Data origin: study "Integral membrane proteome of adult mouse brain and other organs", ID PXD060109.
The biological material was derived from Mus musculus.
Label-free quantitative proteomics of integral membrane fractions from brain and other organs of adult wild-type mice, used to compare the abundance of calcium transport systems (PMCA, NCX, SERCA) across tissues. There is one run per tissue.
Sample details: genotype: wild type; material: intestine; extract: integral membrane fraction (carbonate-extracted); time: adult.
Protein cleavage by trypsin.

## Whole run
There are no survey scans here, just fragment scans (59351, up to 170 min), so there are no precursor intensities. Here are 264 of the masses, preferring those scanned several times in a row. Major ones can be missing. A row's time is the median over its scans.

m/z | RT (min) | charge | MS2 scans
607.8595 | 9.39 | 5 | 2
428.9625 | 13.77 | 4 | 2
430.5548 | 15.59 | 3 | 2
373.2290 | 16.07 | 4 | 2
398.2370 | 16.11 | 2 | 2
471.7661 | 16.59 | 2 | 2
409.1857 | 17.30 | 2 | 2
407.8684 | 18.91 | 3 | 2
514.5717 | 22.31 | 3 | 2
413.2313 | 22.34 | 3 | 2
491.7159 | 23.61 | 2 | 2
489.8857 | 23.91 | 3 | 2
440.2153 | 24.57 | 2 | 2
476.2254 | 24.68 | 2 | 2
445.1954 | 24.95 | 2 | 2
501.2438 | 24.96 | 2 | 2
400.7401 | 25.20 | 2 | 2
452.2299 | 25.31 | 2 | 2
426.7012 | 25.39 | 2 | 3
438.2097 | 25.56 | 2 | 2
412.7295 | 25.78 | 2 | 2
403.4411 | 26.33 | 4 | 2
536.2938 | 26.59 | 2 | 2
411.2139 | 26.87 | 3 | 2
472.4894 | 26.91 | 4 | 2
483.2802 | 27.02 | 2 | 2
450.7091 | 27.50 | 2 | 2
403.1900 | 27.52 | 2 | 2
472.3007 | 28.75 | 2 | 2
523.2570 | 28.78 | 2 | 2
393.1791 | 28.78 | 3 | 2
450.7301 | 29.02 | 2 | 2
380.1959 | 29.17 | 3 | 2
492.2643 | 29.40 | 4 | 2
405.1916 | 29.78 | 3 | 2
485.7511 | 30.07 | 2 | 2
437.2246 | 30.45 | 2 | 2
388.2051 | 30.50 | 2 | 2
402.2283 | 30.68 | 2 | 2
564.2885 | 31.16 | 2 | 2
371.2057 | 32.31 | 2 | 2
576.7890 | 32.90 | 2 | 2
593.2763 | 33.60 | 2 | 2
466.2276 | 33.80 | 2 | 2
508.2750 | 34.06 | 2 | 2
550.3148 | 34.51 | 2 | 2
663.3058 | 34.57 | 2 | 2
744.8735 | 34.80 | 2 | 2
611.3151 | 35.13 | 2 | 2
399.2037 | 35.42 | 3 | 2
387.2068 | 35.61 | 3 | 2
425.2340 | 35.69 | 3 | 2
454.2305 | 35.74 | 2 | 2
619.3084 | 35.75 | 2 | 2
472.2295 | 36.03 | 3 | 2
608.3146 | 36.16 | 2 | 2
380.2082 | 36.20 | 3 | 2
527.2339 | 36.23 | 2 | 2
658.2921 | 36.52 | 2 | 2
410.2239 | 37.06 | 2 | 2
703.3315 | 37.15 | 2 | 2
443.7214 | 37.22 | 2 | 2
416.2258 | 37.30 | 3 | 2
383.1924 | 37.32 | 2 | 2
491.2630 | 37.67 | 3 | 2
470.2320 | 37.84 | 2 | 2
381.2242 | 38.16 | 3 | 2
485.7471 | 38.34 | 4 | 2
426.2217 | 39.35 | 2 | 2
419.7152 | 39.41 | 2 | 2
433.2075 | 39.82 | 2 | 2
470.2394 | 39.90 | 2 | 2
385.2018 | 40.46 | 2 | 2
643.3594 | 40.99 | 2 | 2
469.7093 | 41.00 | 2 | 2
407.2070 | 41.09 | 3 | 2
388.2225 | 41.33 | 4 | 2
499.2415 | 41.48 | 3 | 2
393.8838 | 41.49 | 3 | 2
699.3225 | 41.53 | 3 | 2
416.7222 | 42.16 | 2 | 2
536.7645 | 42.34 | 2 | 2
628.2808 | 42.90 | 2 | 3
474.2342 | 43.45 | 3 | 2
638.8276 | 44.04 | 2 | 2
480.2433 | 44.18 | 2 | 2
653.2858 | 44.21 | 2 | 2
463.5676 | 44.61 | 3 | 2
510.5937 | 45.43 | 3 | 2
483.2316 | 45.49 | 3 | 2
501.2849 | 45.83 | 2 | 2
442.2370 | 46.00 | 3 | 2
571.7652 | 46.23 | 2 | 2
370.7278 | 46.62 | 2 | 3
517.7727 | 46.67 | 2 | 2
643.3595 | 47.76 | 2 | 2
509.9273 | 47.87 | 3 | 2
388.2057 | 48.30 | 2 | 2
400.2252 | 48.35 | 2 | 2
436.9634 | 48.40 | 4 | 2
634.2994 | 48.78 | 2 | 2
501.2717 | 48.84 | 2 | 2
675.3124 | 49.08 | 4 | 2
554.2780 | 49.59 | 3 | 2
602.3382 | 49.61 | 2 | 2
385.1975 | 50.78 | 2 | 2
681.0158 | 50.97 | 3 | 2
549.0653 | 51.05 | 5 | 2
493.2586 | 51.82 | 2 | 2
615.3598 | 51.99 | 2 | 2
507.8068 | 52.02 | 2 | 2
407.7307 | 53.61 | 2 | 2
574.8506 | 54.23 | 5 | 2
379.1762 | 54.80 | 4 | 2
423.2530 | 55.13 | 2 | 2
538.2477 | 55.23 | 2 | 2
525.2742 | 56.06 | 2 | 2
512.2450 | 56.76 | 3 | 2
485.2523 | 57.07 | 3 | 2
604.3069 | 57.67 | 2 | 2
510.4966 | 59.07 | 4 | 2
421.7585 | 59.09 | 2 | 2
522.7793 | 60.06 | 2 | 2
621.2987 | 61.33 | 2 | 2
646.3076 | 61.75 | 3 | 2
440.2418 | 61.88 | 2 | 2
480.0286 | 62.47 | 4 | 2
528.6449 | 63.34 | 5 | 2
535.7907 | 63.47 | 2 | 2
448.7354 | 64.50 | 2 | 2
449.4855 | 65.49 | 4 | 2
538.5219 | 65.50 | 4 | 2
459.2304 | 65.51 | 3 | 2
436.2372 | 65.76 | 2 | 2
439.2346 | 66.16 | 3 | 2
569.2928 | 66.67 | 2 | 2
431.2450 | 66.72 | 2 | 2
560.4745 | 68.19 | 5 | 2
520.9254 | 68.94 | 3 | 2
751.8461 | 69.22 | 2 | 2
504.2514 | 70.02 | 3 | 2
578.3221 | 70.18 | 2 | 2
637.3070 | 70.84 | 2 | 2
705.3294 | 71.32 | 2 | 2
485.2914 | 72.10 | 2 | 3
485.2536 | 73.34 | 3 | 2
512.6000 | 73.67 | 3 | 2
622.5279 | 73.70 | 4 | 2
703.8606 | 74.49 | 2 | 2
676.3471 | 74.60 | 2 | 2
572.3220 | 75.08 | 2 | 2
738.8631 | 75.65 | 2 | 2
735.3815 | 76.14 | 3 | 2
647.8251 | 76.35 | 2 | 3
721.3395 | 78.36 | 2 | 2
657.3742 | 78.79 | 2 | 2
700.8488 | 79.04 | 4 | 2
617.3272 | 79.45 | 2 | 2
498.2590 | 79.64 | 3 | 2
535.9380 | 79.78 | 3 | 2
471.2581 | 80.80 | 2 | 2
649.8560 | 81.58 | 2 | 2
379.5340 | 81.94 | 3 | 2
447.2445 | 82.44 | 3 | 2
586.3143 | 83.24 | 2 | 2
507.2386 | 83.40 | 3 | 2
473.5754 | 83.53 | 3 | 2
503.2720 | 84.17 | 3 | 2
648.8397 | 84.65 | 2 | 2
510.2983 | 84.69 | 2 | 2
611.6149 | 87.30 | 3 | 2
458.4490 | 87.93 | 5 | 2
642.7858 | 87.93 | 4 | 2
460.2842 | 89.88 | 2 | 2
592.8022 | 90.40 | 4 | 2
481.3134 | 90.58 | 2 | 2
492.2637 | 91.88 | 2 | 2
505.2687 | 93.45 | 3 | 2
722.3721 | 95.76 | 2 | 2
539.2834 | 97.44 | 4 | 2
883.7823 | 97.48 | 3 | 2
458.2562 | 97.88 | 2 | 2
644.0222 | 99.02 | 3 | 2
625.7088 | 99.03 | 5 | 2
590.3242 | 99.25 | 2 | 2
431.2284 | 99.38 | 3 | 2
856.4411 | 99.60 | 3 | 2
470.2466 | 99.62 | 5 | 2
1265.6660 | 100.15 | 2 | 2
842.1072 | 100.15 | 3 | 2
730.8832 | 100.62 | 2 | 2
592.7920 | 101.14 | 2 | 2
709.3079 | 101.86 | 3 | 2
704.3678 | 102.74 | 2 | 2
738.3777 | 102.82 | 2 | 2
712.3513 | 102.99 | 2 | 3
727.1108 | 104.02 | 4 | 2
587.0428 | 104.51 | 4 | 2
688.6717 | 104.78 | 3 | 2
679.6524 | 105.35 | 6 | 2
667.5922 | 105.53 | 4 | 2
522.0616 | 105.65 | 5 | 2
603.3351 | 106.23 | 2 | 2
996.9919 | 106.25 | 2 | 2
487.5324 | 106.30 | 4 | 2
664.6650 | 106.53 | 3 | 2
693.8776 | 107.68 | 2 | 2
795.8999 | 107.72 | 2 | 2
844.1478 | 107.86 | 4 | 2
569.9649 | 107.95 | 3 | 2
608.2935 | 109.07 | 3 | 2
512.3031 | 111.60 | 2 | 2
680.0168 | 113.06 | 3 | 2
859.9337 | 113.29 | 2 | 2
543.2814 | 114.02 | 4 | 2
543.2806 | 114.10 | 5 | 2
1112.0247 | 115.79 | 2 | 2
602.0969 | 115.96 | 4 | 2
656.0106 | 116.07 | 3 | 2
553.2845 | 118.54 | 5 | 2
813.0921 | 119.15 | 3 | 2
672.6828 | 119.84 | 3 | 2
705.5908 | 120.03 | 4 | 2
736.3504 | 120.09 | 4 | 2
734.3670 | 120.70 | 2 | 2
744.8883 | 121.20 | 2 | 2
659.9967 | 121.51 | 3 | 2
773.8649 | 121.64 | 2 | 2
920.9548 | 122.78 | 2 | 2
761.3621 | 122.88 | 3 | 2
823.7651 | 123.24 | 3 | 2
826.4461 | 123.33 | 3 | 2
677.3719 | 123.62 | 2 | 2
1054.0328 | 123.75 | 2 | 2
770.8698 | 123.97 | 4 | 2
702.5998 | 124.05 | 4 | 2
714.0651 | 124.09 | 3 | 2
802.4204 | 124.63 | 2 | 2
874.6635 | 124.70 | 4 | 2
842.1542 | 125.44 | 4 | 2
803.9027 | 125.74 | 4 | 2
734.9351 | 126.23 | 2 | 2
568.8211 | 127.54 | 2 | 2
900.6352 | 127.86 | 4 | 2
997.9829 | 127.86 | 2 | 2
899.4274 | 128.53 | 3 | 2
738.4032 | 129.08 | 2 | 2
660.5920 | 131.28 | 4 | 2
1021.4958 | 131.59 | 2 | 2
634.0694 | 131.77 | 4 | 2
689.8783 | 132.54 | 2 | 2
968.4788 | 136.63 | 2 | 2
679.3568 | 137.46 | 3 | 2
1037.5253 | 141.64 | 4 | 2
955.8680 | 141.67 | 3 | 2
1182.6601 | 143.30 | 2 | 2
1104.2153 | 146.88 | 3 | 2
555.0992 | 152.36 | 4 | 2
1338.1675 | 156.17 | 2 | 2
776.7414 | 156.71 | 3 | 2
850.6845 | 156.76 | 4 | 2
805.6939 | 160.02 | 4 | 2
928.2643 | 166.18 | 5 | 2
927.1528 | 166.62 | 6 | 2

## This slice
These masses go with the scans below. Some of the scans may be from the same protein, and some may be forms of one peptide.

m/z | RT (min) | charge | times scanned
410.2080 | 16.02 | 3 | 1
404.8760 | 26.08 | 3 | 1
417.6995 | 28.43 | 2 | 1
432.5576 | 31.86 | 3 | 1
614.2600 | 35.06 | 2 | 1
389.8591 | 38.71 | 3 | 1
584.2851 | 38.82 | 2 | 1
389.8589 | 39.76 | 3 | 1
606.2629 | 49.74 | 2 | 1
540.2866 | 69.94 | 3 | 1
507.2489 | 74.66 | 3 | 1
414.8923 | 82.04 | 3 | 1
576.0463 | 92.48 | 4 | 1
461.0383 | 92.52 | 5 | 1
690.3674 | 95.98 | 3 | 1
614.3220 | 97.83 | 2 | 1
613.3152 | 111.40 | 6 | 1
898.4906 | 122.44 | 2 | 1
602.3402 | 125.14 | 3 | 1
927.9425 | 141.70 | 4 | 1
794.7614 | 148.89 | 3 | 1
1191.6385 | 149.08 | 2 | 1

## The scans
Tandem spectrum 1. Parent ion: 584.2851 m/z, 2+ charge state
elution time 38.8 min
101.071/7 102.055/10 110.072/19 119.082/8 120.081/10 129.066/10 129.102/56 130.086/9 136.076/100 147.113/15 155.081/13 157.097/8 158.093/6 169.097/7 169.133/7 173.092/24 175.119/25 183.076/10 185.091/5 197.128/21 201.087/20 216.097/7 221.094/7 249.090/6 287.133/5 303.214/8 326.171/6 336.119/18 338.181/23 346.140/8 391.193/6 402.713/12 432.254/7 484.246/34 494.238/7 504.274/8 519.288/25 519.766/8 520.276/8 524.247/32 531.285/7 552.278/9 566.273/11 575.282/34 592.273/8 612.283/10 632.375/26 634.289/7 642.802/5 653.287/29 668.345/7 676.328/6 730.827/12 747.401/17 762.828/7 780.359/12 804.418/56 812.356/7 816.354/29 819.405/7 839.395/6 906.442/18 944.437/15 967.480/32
Top candidate: EAYGDLSERK
Probability: 0.99
Protein: Polypeptide N-acetylgalactosaminyltransferase 4 (Galnt4, O08832)
Annotated peaks: a1 (102.055), y1-H2O (129.102), y1-NH3 (130.086), imm. Y (136.076), y1 (147.113), a2 (173.092), b2-H2O (183.076), b2 (201.087), y2 (303.214), int(YGD) (336.119), b3-H2O (346.140), y7^2 (402.713), y3 (432.254), y8^2 (484.246), y4 (519.288), y9^2 (519.766), p-H2O^2 (575.282), y5 (632.375), y6 (747.401), y7 (804.418), y8 (967.480)

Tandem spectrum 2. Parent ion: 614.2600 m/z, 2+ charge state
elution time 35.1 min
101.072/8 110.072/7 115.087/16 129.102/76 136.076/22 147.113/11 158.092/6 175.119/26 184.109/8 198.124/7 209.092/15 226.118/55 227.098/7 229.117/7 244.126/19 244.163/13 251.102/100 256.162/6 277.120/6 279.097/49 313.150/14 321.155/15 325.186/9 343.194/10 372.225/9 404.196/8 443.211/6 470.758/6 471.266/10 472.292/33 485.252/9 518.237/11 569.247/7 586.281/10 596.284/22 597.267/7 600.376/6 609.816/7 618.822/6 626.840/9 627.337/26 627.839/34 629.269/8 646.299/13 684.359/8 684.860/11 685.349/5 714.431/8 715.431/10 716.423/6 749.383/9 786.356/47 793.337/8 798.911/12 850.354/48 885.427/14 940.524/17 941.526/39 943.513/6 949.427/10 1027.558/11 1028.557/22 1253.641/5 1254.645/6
Top candidate: DYVGM[Oxidation]QNC[Carbamidomethyl]PK
Probability: 0.99
Protein: Polypeptide N-acetylgalactosaminyltransferase 4 (Galnt4, O08832)
Annotated peaks: imm. Q (101.072), y1-H2O (129.102), imm. Y (136.076), y1 (147.113), y2 (244.163), a2 (251.102), b2 (279.097), y3 (404.196), y4 (518.237), y5-NH3 (629.269), y5 (646.299), y7-CH4SO (786.356), y6 (793.337), y7 (850.354), y8-CH4SO (885.427), y8 (949.427)
Looks chimeric with: DKVENPQSPENKPLRS, 3+, precursor 613.32. Ions: b5 (586.281), y6 (714.431), y8 (940.524), y9 (1027.558)

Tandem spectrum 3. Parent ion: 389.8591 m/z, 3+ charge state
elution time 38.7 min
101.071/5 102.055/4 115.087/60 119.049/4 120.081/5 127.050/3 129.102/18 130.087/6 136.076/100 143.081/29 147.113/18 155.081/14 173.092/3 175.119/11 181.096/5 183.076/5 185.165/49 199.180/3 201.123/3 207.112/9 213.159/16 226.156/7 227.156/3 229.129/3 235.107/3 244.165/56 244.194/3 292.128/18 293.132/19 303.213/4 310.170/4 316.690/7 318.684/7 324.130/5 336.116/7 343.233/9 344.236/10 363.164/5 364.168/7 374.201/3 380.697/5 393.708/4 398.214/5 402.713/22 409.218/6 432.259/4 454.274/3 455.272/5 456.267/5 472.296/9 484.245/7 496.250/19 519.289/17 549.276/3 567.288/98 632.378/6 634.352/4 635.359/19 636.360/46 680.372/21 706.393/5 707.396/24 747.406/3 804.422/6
Same neutral mass as scan 1, in a different charge state and at about the same time. Shared peaks include scan 1's y2, y3, y4, y5, y6, y7, y7^2 and y8^2.
Top candidate: EAYGDLSERK
Probability: 0.99
Protein: Polypeptide N-acetylgalactosaminyltransferase 4 (Galnt4, O08832)
Annotated peaks: a1 (102.055), y1-H2O (129.102), y1-NH3 (130.087), imm. Y (136.076), y1 (147.113), a2 (173.092), b2-H2O (183.076), int(AYG) (292.128), y2 (303.213), y5^2 (316.690), int(YGD) (336.116), y6^2 (374.201), y7-H2O^2 (393.708), y7^2 (402.713), y3 (432.259), y8^2 (484.245), y4 (519.289), y5 (632.378), y6 (747.406), y7 (804.422)

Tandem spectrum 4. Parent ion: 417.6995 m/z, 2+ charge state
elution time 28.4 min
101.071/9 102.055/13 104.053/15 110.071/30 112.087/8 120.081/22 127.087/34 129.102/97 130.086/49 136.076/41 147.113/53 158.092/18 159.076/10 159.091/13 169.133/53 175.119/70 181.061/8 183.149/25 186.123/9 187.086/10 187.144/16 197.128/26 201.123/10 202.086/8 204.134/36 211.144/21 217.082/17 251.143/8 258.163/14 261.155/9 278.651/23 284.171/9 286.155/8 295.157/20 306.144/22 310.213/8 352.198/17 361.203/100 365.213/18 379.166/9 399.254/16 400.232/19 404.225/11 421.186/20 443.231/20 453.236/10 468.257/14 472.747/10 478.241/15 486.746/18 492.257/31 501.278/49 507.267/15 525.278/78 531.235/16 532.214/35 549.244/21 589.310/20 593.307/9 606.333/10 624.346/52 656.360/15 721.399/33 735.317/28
Top candidate: VWQC[Carbamidomethyl]GGK
Probability: 0.99
Protein: Polypeptide N-acetylgalactosaminyltransferase 4 (Galnt4, O08832)
Annotated peaks: imm. Q (101.071), y1-H2O (129.102), y1-NH3 (130.086), y1 (147.113), imm. W (159.091), y2-H2O (186.123), y2 (204.134), a2 (258.163), y3 (261.155), b2 (286.155), y4 (421.186), y5-NH3 (532.214), y5 (549.244), y6 (735.317)

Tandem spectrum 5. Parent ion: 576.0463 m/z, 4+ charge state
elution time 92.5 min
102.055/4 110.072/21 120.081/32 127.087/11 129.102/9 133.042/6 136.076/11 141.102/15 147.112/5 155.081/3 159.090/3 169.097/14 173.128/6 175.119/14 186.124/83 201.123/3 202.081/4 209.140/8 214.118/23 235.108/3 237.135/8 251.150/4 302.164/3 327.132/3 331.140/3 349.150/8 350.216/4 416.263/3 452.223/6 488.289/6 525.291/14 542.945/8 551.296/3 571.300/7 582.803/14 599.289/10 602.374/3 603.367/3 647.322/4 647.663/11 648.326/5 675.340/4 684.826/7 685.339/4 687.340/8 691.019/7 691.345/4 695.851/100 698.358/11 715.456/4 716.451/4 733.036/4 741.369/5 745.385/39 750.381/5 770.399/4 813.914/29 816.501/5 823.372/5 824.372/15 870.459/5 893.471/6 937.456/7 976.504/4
Top candidate: NVFSNLHVPEDRPGWHGAIR
Probability: 0.99
Protein: Polypeptide N-acetylgalactosaminyltransferase 4 (Galnt4, O08832)
Annotated peaks: imm. E (102.055), imm. H (110.072), imm. F (120.081), int(PG-CO) (127.087), int(PG) (155.081), imm. W (159.090), y1 (175.119), a2 (186.124), int(SN) (202.081), int(HV-CO) (209.140), b2 (214.118), int(FS) (235.108), int(HV) (237.135), int(LH) (251.150), int(FSN-H2O) (331.140), int(FSN) (349.150), int(LHV) (350.216), y4 (416.263), int(SNLH) (452.223), y9^2 (525.291), y14^3 (542.945), y10^2 (582.803), y11^2 (647.322), y17^3 (647.663), b6 (675.340), y12-NH3^2 (687.340), y12^2 (695.851), y13^2 (745.385), y14^2 (813.914), y15^2 (870.459), y8 (893.471)

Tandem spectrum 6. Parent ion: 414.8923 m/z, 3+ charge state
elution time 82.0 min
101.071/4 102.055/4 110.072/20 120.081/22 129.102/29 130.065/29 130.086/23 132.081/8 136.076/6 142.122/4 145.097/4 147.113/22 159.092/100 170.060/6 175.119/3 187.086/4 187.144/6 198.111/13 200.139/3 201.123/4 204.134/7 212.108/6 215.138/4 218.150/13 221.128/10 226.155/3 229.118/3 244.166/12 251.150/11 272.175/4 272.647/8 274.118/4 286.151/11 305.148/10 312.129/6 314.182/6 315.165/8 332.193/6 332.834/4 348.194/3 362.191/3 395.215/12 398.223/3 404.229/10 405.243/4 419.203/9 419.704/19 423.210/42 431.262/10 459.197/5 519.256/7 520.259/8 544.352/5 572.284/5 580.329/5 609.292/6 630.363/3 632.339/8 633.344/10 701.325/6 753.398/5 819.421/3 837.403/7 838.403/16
Top candidate: LTFQWHSVPK
Probability: 0.50
Protein: Polypeptide N-acetylgalactosaminyltransferase 4 (Galnt4, O08832), if the peptide is right
Annotated peaks: imm. Q (101.071), imm. H (110.072), imm. F (120.081), y1-H2O (129.102), y1-NH3 (130.086), y1 (147.113), imm. W (159.092), a2 (187.144), b2 (215.138), y2-H2O (226.155), y2 (244.166), y6 (753.398)
Looks chimeric with: REHWLDWAK, 3+, precursor 414.21. Ions: y2 (218.150), b2 (286.151), y3 (404.229), b3 (423.210), y4 (519.256), b4 (609.292), y5 (632.339), b6 (837.403)

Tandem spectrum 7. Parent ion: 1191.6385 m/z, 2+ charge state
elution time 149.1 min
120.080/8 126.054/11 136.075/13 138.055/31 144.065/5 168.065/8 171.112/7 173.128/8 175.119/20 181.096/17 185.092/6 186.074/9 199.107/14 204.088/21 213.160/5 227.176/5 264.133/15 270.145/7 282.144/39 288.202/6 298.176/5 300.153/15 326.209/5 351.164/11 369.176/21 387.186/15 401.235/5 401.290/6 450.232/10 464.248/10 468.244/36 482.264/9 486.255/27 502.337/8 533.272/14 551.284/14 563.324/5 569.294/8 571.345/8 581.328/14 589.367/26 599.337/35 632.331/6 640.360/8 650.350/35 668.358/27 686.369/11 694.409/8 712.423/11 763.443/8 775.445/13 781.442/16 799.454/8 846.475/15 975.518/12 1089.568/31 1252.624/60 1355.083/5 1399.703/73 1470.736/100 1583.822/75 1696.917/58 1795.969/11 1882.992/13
Top candidate: SLPTTSVIIAFYNEAWSTLLR
Probability: 0.99
Protein: Polypeptide N-acetylgalactosaminyltransferase 4 (Galnt4, O08832)
Annotated peaks: imm. F (120.080), imm. Y (136.075), int(PT-CO) (171.112), a2 (173.128), y1 (175.119), int(PT-H2O) (181.096), int(PT) (199.107), int(VI) (213.160), int(II) (227.176), int(PTT-H2O) (282.144), y2 (288.202), b3 (298.176), int(PTT) (300.153), int(PTTS) (387.186), y3 (401.290), b5-H2O (482.264), int(PTTSV) (486.255), y4 (502.337), b6-H2O (569.294), y5 (589.367), int(PTTSVI) (599.337), b7-H2O (668.358), b7 (686.369), y6 (775.445), b8-H2O (781.442), b8 (799.454), y7 (846.475), y8 (975.518), y9 (1089.568), y10 (1252.624), y11 (1399.703), y12 (1470.736), y13 (1583.822), y14 (1696.917), y15 (1795.969), y16 (1882.992)

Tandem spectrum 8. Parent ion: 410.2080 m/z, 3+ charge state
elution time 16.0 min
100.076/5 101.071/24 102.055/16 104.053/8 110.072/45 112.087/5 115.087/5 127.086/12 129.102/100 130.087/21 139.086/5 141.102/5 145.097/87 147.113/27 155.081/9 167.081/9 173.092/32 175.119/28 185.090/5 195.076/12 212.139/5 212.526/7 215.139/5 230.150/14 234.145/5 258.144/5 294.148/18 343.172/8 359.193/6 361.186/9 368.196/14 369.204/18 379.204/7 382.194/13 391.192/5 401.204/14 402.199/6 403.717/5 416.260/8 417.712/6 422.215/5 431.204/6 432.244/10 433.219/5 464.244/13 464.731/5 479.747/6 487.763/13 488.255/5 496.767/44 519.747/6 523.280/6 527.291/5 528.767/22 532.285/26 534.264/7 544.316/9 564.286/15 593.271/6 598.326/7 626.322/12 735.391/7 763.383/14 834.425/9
Top candidate: TAEGRPSVHM[Oxidation]K
Probability: 0.99
Protein: Polypeptide N-acetylgalactosaminyltransferase 4 (Galnt4, O08832)
Annotated peaks: imm. E (102.055), imm. M (104.053), imm. H (110.072), imm. R-NH3 (112.087), y1-H2O (129.102), y1-NH3 (130.087), a2 (145.097), y1 (147.113), b2-H2O (155.081), b2 (173.092), y2-CH4SO (230.150), y2 (294.148), int(EGR) (343.172), b8-NH3^2 (391.192), y3 (431.204), y8-CH4SO^2 (432.244), y8^2 (464.244), y9-CH4SO^2 (496.767), y9^2 (528.767), y10-CH4SO^2 (532.285), y10^2 (564.286)

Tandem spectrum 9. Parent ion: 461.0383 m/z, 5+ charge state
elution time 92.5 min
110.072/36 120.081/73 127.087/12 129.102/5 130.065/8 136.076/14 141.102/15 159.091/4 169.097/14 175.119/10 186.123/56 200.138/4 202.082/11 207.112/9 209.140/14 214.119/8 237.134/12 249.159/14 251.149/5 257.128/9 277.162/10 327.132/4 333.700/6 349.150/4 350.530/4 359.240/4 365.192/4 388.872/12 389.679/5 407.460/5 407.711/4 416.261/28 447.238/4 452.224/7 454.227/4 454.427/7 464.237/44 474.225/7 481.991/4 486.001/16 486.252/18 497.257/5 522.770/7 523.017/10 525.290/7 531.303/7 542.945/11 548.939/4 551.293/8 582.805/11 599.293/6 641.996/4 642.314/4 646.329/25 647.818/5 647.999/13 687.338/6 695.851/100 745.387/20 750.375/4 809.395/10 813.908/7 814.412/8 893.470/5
Same neutral mass as scan 5, in a different charge state and at about the same time. Recurring here: that scan's y4, y8, y9^2, y10^2, y12^2, y13^2, y14^2 and y14^3.
Top candidate: NVFSNLHVPEDRPGWHGAIR
Probability: 0.99
Protein: Polypeptide N-acetylgalactosaminyltransferase 4 (Galnt4, O08832)
Annotated peaks: imm. H (110.072), imm. F (120.081), imm. W (159.091), y1 (175.119), a2 (186.123), int(SN) (202.082), int(HV-CO) (209.140), b2 (214.119), int(HV) (237.134), int(LH) (251.149), y5^2 (277.162), int(FSN) (349.150), y9^3 (350.530), y3 (359.240), int(NLH) (365.192), y10^3 (388.872), y4 (416.261), y8^2 (447.238), int(SNLH) (452.224), y12^3 (464.237), y13^3 (497.257), y9^2 (525.290), y14^3 (542.945), y10^2 (582.805), y12-NH3^2 (687.338), y12^2 (695.851), y13^2 (745.387), y14^2 (813.908), y14^2+i (814.412), y8 (893.470)

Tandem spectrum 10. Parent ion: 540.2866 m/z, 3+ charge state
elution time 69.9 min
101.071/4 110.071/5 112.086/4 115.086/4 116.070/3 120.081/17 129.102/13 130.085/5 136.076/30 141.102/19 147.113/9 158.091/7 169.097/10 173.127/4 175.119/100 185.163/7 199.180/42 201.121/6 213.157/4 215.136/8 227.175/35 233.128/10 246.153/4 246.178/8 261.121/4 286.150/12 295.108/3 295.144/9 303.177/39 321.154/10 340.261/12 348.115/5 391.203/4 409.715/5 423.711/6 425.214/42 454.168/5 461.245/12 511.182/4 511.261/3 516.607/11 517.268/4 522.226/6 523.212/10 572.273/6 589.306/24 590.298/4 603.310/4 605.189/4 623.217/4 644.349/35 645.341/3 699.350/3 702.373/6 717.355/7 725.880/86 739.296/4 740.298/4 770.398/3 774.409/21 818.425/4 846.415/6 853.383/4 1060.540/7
Top candidate: APYARPNFLQNTAR
Probability: 0.99
Protein: Polypeptide N-acetylgalactosaminyltransferase 4 (Galnt4, O08832)
Annotated peaks: imm. Q (101.071), imm. R-NH3 (112.086), imm. F (120.081), imm. Y (136.076), a2 (141.102), y1-NH3 (158.091), b2 (169.097), y1 (175.119), int(PY-CO) (233.128), y2 (246.153), int(PY) (261.121), y5-H2O^2 (286.150), y4 (461.245), y13^3 (516.607), y5-NH3 (572.273), y5 (589.306), y11^2 (644.349), y12^2 (725.880), b7 (770.398), y13^2 (774.409), y9 (1060.540)

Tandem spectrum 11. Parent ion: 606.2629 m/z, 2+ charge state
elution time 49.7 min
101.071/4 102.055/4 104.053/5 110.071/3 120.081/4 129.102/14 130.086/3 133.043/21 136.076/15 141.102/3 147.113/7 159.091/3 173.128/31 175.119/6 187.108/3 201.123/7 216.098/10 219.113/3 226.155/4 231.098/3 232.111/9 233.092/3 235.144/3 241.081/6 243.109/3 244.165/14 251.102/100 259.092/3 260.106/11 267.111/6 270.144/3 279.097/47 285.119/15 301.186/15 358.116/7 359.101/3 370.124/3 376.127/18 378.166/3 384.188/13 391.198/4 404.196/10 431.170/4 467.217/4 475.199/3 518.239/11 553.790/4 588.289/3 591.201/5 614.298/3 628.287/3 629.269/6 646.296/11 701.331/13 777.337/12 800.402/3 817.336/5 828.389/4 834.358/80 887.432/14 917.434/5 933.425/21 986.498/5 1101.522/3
Relative to scan 2, this peptide measures about 15.99 Da lighter. Shared peaks include that scan's b2, y1, y2, y3, y4 and y5. Moved by the same mass: scan 2's y6 to 777.337, y7 to 834.358, y8 to 933.425.
Top candidate: DYVGMQNC[Carbamidomethyl]PK
Probability: 0.99
Protein: Polypeptide N-acetylgalactosaminyltransferase 4 (Galnt4, O08832)
Annotated peaks: imm. Q (101.071), imm. M (104.053), y1-H2O (129.102), y1-NH3 (130.086), imm. C(cam) (133.043), imm. Y (136.076), y1 (147.113), y2-H2O (226.155), int(MQ-CO) (232.111), int(QN) (243.109), y2 (244.165), a2 (251.102), int(MQ) (260.106), b2 (279.097), b3 (378.166), y3 (404.196), int(GMQN) (431.170), y8^2 (467.217), y4 (518.239), y5-NH3 (629.269), y5 (646.296), y6 (777.337), y7-NH3 (817.336), y7 (834.358), y8 (933.425)
Looks chimeric with: SIEEEEDVSVSSSHQR, 3+, precursor 606.61. Ions: y1 (175.119), b2 (201.123), y5 (614.298), y6 (701.331), y7 (800.402), y8 (887.432), y9 (986.498), y10 (1101.522)

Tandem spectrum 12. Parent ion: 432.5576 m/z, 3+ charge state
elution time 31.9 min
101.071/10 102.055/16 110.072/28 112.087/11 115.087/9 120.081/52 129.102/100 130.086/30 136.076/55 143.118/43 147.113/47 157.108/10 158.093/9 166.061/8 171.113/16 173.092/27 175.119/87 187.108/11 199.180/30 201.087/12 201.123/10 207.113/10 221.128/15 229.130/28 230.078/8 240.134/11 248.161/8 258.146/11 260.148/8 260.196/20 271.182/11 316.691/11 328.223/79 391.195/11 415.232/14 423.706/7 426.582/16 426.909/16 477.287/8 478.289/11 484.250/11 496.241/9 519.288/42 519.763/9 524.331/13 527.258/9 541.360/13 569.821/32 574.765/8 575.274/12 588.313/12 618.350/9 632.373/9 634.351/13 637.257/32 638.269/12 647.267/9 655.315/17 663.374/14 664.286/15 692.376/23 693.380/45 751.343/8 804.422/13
Against scan 1, this peptide measures about 128.10 Da heavier. The peaks in common include scan 1's y1, y4, y5, y7, y8^2 and y9^2.
Top candidate: KEAYGDLSERK
Probability: 0.99
Protein: Polypeptide N-acetylgalactosaminyltransferase 4 (Galnt4, O08832)
Annotated peaks: imm. E (102.055), imm. R-NH3 (112.087), y1-H2O (129.102), y1-NH3 (130.086), imm. Y (136.076), y1 (147.113), b2-H2O (240.134), b2 (258.146), y4^2 (260.148), y5^2 (316.691), y3-NH3 (415.232), b8-H2O^2 (423.706), y8^2 (484.250), y4 (519.288), y9^2 (519.763), b10^2 (575.274), y5 (632.373), b6-NH3 (647.267), b6 (664.286), y7 (804.422)

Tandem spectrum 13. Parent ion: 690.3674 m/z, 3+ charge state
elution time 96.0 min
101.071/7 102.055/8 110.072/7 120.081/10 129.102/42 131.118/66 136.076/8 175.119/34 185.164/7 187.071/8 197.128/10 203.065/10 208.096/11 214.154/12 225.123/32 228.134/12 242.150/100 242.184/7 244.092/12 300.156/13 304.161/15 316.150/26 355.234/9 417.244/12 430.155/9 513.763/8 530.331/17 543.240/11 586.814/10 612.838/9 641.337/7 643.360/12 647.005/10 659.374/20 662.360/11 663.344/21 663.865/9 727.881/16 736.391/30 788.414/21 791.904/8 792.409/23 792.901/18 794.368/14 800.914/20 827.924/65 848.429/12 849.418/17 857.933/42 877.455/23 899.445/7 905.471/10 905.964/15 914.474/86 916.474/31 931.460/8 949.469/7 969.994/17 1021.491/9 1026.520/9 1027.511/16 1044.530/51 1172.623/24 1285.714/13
Top candidate: LQLNEGELKQQEELIER
Probability: 0.99
Protein: Polypeptide N-acetylgalactosaminyltransferase 4 (Galnt4, O08832)
Annotated peaks: imm. Q (101.071), imm. E (102.055), y1 (175.119), int(EG) (187.071), a2 (214.154), b2-NH3 (225.123), int(LN) (228.134), b2 (242.150), int(NE) (244.092), int(GEL) (300.156), y2 (304.161), b3 (355.234), y3 (417.244), int(NEGE) (430.155), y8-H2O^2 (513.763), y4 (530.331), y9^2 (586.814), b11^2 (641.337), y10^2 (643.360), y5 (659.374), y12-NH3^2 (727.881), y12^2 (736.391), y6 (788.414), y13-H2O^2 (791.904), y13^2 (800.914), y14-NH3^2 (849.418), y14^2 (857.933), y7-NH3 (899.445), y15-H2O^2 (905.471), y15-NH3^2 (905.964), y15^2 (914.474), y7 (916.474), y16-NH3^2 (969.994), y8-H2O (1026.520), y8-NH3 (1027.511), y8 (1044.530), y9 (1172.623), y10 (1285.714)

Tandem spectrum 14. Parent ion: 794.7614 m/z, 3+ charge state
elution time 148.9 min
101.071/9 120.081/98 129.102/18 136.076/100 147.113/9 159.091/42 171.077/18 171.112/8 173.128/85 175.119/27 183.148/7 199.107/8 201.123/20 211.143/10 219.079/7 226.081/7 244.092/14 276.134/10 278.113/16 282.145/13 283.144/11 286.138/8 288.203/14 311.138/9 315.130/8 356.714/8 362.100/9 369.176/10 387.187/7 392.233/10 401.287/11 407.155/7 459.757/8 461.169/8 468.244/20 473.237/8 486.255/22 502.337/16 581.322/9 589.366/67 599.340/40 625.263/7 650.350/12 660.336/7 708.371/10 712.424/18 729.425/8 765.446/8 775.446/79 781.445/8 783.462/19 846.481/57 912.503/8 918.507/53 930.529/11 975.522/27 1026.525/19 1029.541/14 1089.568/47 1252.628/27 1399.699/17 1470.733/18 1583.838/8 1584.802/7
Same neutral mass as scan 7, at another charge and at about the same time. Shared peaks include that scan's y5, y6, y7, y8, y9, y10, y11 and y12.
Top candidate: SLPTTSVIIAFYNEAWSTLLR
Probability: 0.95
Protein: Polypeptide N-acetylgalactosaminyltransferase 4 (Galnt4, O08832)
Annotated peaks: imm. F (120.081), imm. Y (136.076), imm. W (159.091), int(PT-CO) (171.112), a2 (173.128), y1 (175.119), int(LP-CO) (183.148), int(PT) (199.107), b2 (201.123), int(LP) (211.143), int(NE-H2O) (226.081), int(NE) (244.092), int(YN) (278.113), int(FY-CO) (283.144), y2 (288.203), int(FY) (311.138), int(NEA) (315.130), int(PTTS) (387.187), y3 (401.287), int(YNE) (407.155), int(PTTSV) (486.255), y4 (502.337), y5 (589.366), int(PTTSVI) (599.340), y6 (775.446), b8-H2O (781.445), y7 (846.481), y8 (975.522), y9 (1089.568), y10 (1252.628), y11 (1399.699), y12 (1470.733)

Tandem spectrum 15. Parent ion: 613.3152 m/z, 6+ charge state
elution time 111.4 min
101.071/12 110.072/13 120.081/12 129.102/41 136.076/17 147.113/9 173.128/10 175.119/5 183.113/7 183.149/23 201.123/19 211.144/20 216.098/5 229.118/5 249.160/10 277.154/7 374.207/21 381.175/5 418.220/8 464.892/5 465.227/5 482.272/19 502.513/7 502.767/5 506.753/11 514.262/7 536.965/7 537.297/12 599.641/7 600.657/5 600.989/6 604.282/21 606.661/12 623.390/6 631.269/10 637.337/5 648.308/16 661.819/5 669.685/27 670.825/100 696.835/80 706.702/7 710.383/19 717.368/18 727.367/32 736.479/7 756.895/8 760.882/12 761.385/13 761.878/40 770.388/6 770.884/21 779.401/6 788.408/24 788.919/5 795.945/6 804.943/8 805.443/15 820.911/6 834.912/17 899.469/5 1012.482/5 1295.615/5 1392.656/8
Top candidate: RLPDLDTREEDLSQPLYIKPPADSHALGEWGR
Probability: 0.99
Protein: Polypeptide N-acetylgalactosaminyltransferase 4 (Galnt4, O08832)
Annotated peaks: imm. Q (101.071), imm. H (110.072), imm. Y (136.076), int(LS-CO) (173.128), y1 (175.119), int(LS-H2O) (183.113), int(LP-CO) (183.149), int(LS) (201.123), int(LP) (211.144), int(SQ) (216.098), int(DL) (229.118), int(LY-CO) (249.160), int(LY) (277.154), int(PLY) (374.207), int(PPAD) (381.175), y3 (418.220), y13^3 (464.892), y13^3+i (465.227), b4 (482.272), y9^2 (506.753), b13^3 (514.262), y16^3 (599.641), y5 (604.282), y17^3 (637.337), y12^2 (648.308), b11-H2O^2 (661.819), y18^3 (669.685), b11^2 (670.825), y13^2 (696.835), b6 (710.383), y6 (717.368), b12^2 (727.367), y14^2 (760.882), y14^2+i (761.385), b13-H2O^2 (761.878), y7-H2O (770.388), b13^2 (770.884), y7 (788.408), b14^2 (834.912), y12 (1295.615), y13 (1392.656)

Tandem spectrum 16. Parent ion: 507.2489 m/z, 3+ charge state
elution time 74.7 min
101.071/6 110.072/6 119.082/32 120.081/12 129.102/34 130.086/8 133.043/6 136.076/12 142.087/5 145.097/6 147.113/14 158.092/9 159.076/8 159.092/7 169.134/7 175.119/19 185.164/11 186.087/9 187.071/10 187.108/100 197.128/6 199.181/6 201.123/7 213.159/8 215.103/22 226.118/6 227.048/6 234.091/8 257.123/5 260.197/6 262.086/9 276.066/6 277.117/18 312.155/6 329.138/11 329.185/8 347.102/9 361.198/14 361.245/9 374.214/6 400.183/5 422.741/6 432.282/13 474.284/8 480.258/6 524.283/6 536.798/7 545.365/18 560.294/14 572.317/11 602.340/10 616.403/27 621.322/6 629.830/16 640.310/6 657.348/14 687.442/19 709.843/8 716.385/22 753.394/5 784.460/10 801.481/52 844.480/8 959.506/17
Top candidate: TC[Carbamidomethyl]DALDKNQLWR
Probability: 0.99
Protein: Polypeptide N-acetylgalactosaminyltransferase 4 (Galnt4, O08832)
Annotated peaks: imm. Q (101.071), imm. C(cam) (133.043), y1-NH3 (158.092), imm. W (159.092), y1 (175.119), a2 (234.091), b2 (262.086), int(C[Carbamidomethyl]DA) (347.102), y2 (361.198), y6^2 (422.741), y3 (474.284), y7^2 (480.258), y8^2 (536.798), y9^2 (572.317), y4 (602.340), y10-NH3^2 (621.322), y10^2 (629.830), y11^2 (709.843), y5 (716.385), y6 (844.480), y7 (959.506)

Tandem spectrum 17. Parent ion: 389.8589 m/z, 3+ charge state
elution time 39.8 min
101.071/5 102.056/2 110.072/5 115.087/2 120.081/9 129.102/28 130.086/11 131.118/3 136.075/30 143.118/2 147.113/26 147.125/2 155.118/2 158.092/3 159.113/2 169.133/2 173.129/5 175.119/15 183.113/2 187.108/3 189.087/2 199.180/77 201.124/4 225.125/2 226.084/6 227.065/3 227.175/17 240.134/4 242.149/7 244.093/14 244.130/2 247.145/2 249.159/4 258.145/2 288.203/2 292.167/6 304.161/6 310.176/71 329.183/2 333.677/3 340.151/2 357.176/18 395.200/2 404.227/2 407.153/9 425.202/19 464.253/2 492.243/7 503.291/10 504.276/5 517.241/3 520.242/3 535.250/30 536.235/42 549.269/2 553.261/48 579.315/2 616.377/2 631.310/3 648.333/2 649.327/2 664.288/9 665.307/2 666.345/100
Compared with scan 12, this peptide measures about 128.10 Da lighter. Shared peaks include scan 12's b2 and b6. Shifted by that mass: that scan's y5 to 504.276 (y4 here).
Top candidate: KEAYGDLSER
Probability: 0.90
Protein: Polypeptide N-acetylgalactosaminyltransferase 4 (Galnt4, O08832)
Annotated peaks: imm. E (102.056), imm. Y (136.075), y1-NH3 (158.092), y1 (175.119), b2-H2O (240.134), y4-NH3^2 (244.130), b2 (258.145), y2 (304.161), b3 (329.183), a4 (464.253), b4 (492.243), y4 (504.276), y9^2 (520.242), b5 (549.269), b6 (664.288)

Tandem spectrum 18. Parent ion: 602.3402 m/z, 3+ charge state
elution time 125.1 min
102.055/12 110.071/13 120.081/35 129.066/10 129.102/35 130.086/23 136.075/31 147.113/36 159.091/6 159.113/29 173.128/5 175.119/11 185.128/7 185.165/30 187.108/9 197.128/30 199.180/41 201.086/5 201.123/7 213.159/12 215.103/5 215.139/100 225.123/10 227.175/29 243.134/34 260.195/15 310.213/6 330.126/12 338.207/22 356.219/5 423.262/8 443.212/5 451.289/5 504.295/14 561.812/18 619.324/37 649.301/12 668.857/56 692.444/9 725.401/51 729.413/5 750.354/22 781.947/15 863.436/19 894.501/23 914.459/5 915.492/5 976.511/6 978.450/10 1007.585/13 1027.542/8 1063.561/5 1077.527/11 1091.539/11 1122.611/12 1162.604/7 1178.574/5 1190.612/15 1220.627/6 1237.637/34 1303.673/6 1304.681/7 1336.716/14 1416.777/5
Top candidate: EIILVDDLSDRIYLK
Probability: 0.99
Protein: Polypeptide N-acetylgalactosaminyltransferase 4 (Galnt4, O08832)
Annotated peaks: a1 (102.055), y1-H2O (129.102), y1-NH3 (130.086), imm. Y (136.075), y1 (147.113), int(LS-CO) (173.128), int(LV-CO) (185.165), int(VD-CO) (187.108), int(II-CO) (199.180), int(LS) (201.123), int(LV) (213.159), int(VD) (215.103), a2 (215.139), b2-H2O (225.123), int(II) (227.175), b2 (243.134), y2 (260.195), b3-H2O (338.207), b3 (356.219), y3 (423.262), int(LVDD) (443.212), b4-H2O (451.289), y8^2 (504.295), y9^2 (561.812), y10^2 (619.324), y11^2 (668.857), y5 (692.444), y12^2 (725.401), y13^2 (781.947), y7 (894.501), y8 (1007.585), y9 (1122.611), y10-NH3 (1220.627), y10 (1237.637), y11 (1336.716)

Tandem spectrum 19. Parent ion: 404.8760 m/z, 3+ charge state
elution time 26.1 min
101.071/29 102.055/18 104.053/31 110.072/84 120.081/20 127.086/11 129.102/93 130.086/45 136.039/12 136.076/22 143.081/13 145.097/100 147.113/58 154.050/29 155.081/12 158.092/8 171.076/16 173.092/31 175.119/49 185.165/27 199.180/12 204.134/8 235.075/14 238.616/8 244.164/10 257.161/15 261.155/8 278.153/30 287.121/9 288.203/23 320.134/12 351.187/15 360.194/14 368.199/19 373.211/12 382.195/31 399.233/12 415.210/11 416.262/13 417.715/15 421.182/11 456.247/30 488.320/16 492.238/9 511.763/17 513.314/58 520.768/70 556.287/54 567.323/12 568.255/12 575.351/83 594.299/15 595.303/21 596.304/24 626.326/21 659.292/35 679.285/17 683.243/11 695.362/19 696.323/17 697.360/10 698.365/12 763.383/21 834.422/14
Compared with scan 8, this peptide measures about 16.00 Da lighter. Recurring here: scan 8's b2 and y1. Moved by the same mass, divided by the ion's charge: scan 8's y2 to 278.153, y3 to 415.210, y8^2 to 456.247, y9^2 to 520.768, y10^2 to 556.287.
Top candidate: TAEGRPSVHMK
Probability: 0.99
Protein: Polypeptide N-acetylgalactosaminyltransferase 4 (Galnt4, O08832)
Annotated peaks: imm. E (102.055), imm. M (104.053), imm. H (110.072), y1-H2O (129.102), y1-NH3 (130.086), a2 (145.097), y1 (147.113), b2-H2O (155.081), b2 (173.092), y2 (278.153), y3 (415.210), y8^2 (456.247), y9-H2O^2 (511.763), y9^2 (520.768), y10^2 (556.287), b6-H2O (594.299), y6 (698.365)

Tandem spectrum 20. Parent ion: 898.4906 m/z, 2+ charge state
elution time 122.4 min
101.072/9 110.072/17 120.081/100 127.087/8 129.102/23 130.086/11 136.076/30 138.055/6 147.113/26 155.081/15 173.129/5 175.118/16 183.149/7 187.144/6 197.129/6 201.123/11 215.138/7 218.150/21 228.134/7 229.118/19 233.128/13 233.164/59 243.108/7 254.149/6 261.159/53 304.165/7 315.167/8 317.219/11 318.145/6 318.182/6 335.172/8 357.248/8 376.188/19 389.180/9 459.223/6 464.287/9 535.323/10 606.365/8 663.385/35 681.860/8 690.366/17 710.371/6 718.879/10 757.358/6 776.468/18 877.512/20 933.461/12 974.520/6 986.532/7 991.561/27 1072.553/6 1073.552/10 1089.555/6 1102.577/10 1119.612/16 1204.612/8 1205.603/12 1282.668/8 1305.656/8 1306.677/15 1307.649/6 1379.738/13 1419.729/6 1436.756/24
Top candidate: FLVGPYQNTIGAAFVAK
Probability: 0.99
Protein: Ras-related protein Rab-24 (Rab24, P35290)
Annotated peaks: imm. Q (101.072), imm. F (120.081), int(GP-CO) (127.087), y1-H2O (129.102), y1-NH3 (130.086), imm. Y (136.076), y1 (147.113), int(GP) (155.081), int(TI-CO) (187.144), int(TI-H2O) (197.129), y2-NH3 (201.123), int(TI) (215.138), y2 (218.150), a2 (233.164), int(QN) (243.108), int(VGP) (254.149), b2 (261.159), y3 (317.219), int(GPY) (318.145), int(AFV) (318.182), int(PYQ) (389.180), y4 (464.287), y5 (535.323), y6 (606.365), y7 (663.385), y13-NH3^2 (681.860), y13^2 (690.366), y14-NH3^2 (710.371), y14^2 (718.879), y8 (776.468), y9 (877.512), y10-NH3 (974.520), y10 (991.561), y11-NH3 (1102.577), y11 (1119.612), y12 (1282.668), y13 (1379.738), y14-NH3 (1419.729), y14 (1436.756)

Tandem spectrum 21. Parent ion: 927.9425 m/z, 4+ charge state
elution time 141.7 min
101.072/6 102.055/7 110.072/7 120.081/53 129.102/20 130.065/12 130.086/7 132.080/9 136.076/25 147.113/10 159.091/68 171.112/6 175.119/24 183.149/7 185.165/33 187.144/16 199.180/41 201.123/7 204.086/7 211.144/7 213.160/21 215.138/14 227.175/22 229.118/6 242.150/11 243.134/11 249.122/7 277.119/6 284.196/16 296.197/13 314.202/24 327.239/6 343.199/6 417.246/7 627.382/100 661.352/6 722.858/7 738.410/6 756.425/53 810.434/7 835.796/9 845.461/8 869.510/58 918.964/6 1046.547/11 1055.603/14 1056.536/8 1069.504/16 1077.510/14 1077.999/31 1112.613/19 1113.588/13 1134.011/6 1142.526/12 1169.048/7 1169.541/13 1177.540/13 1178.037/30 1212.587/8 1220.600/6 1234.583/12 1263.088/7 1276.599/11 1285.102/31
Top candidate: LIGATFATGDVLTFLDC[Carbamidomethyl]HC[Carbamidomethyl]EC[Carbamidomethyl]NTGWLEPLLER
Probability: 0.90
Protein: Polypeptide N-acetylgalactosaminyltransferase 4 (Galnt4, O08832)
Annotated peaks: imm. E (102.055), imm. H (110.072), imm. F (120.081), imm. W (159.091), int(IG) (171.112), y1 (175.119), int(PL-CO) (183.149), int(VL-CO) (185.165), int(LT-CO) (187.144), a2 (199.180), int(LD-CO) (201.123), int(PL) (211.144), int(VL) (213.160), int(LT) (215.138), b2 (227.175), int(LD) (229.118), int(IGA) (242.150), int(LE) (243.134), int(TF) (249.122), b3 (284.196), int(IGAT) (343.199), y3 (417.246), y5 (627.382), y6-H2O (738.410), y6 (756.425), y7 (869.510), b11 (1046.547), y9 (1112.613), y29^3 (1142.526)

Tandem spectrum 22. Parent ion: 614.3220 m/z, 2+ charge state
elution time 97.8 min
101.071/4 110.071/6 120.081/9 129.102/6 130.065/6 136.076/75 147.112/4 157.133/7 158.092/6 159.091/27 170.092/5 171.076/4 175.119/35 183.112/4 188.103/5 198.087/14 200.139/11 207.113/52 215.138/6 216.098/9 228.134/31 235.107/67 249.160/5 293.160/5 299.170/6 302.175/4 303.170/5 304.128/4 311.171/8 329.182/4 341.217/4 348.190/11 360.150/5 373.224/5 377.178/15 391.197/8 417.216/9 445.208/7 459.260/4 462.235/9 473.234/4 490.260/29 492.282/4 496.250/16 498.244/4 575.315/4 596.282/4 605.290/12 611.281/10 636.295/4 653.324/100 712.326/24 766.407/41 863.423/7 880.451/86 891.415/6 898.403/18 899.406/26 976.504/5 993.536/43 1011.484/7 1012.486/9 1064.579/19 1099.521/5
Top candidate: YAINIYLSDR
Probability: 0.99
Protein: Polypeptide N-acetylgalactosaminyltransferase 4 (Galnt4, O08832)
Annotated peaks: imm. Y (136.076), y1-NH3 (158.092), y1 (175.119), int(IN-CO) (200.139), a2 (207.113), int(IN) (228.134), b2 (235.107), int(AIN) (299.170), int(INI) (341.217), b3 (348.190), y3-NH3 (360.150), y3 (377.178), int(NIY) (391.197), b4-NH3 (445.208), b4 (462.235), y4-NH3 (473.234), y4 (490.260), b5 (575.315), y5-NH3 (636.295), y5 (653.324), y6 (766.407), y7-NH3 (863.423), y7 (880.451), y8-NH3 (976.504), y8 (993.536), y9 (1064.579)
Looks chimeric with: QSIWTDFSSR, 2+, precursor 613.79. Ions: b2 (216.098), b3 (329.182), y4 (496.250), y5 (611.281), y6 (712.326), y7 (898.403), y8 (1011.484)

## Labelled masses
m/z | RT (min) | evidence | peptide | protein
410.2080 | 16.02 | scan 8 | TAEGRPSVHM[Oxidation]K | Galnt4
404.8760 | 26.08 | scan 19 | TAEGRPSVHMK | Galnt4
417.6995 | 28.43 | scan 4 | VWQC[Carbamidomethyl]GGK | Galnt4
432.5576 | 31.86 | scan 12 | KEAYGDLSERK | Galnt4
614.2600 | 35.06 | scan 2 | DYVGM[Oxidation]QNC[Carbamidomethyl]PK | Galnt4
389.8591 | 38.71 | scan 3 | EAYGDLSERK | Galnt4
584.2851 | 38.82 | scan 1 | EAYGDLSERK | Galnt4
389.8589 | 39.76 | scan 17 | KEAYGDLSER | Galnt4
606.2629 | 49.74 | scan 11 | DYVGMQNC[Carbamidomethyl]PK | Galnt4
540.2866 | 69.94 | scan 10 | APYARPNFLQNTAR | Galnt4
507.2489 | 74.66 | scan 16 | TC[Carbamidomethyl]DALDKNQLWR | Galnt4
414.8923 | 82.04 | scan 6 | LTFQWHSVPK (only a guess) | Galnt4, if the peptide is right
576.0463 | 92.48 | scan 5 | NVFSNLHVPEDRPGWHGAIR | Galnt4
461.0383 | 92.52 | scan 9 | NVFSNLHVPEDRPGWHGAIR | Galnt4
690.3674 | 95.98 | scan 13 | LQLNEGELKQQEELIER | Galnt4
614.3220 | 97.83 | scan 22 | YAINIYLSDR | Galnt4
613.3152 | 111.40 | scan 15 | RLPDLDTREEDLSQPLYIKPPADSHALGEWGR | Galnt4
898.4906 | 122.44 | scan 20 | FLVGPYQNTIGAAFVAK | Rab24
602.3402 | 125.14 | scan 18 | EIILVDDLSDRIYLK | Galnt4
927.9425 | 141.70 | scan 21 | LIGATFATGDVLTFLDC[Carbamidomethyl]HC[Carbamidomethyl]EC[Carbamidomethyl]NTGWLEPLLER | Galnt4
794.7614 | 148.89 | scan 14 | SLPTTSVIIAFYNEAWSTLLR | Galnt4
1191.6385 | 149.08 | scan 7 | SLPTTSVIIAFYNEAWSTLLR | Galnt4

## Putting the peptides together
- Scans 1, 2, 3, 4, 5, 7, 8, 9, 10, 11, 12, 13, 14, 15, 16, 17, 18, 19, 21 and 22: 15 peptides of Polypeptide N-acetylgalactosaminyltransferase 4 (Galnt4, O08832). These scans cover residues 48-79, 83-109, 133-153, 169-183, 212-243, 345-351, 368-381, 403-413, 430-449, 511-520 and 553-575 of its 578 residues. Scan 6 may belong here too.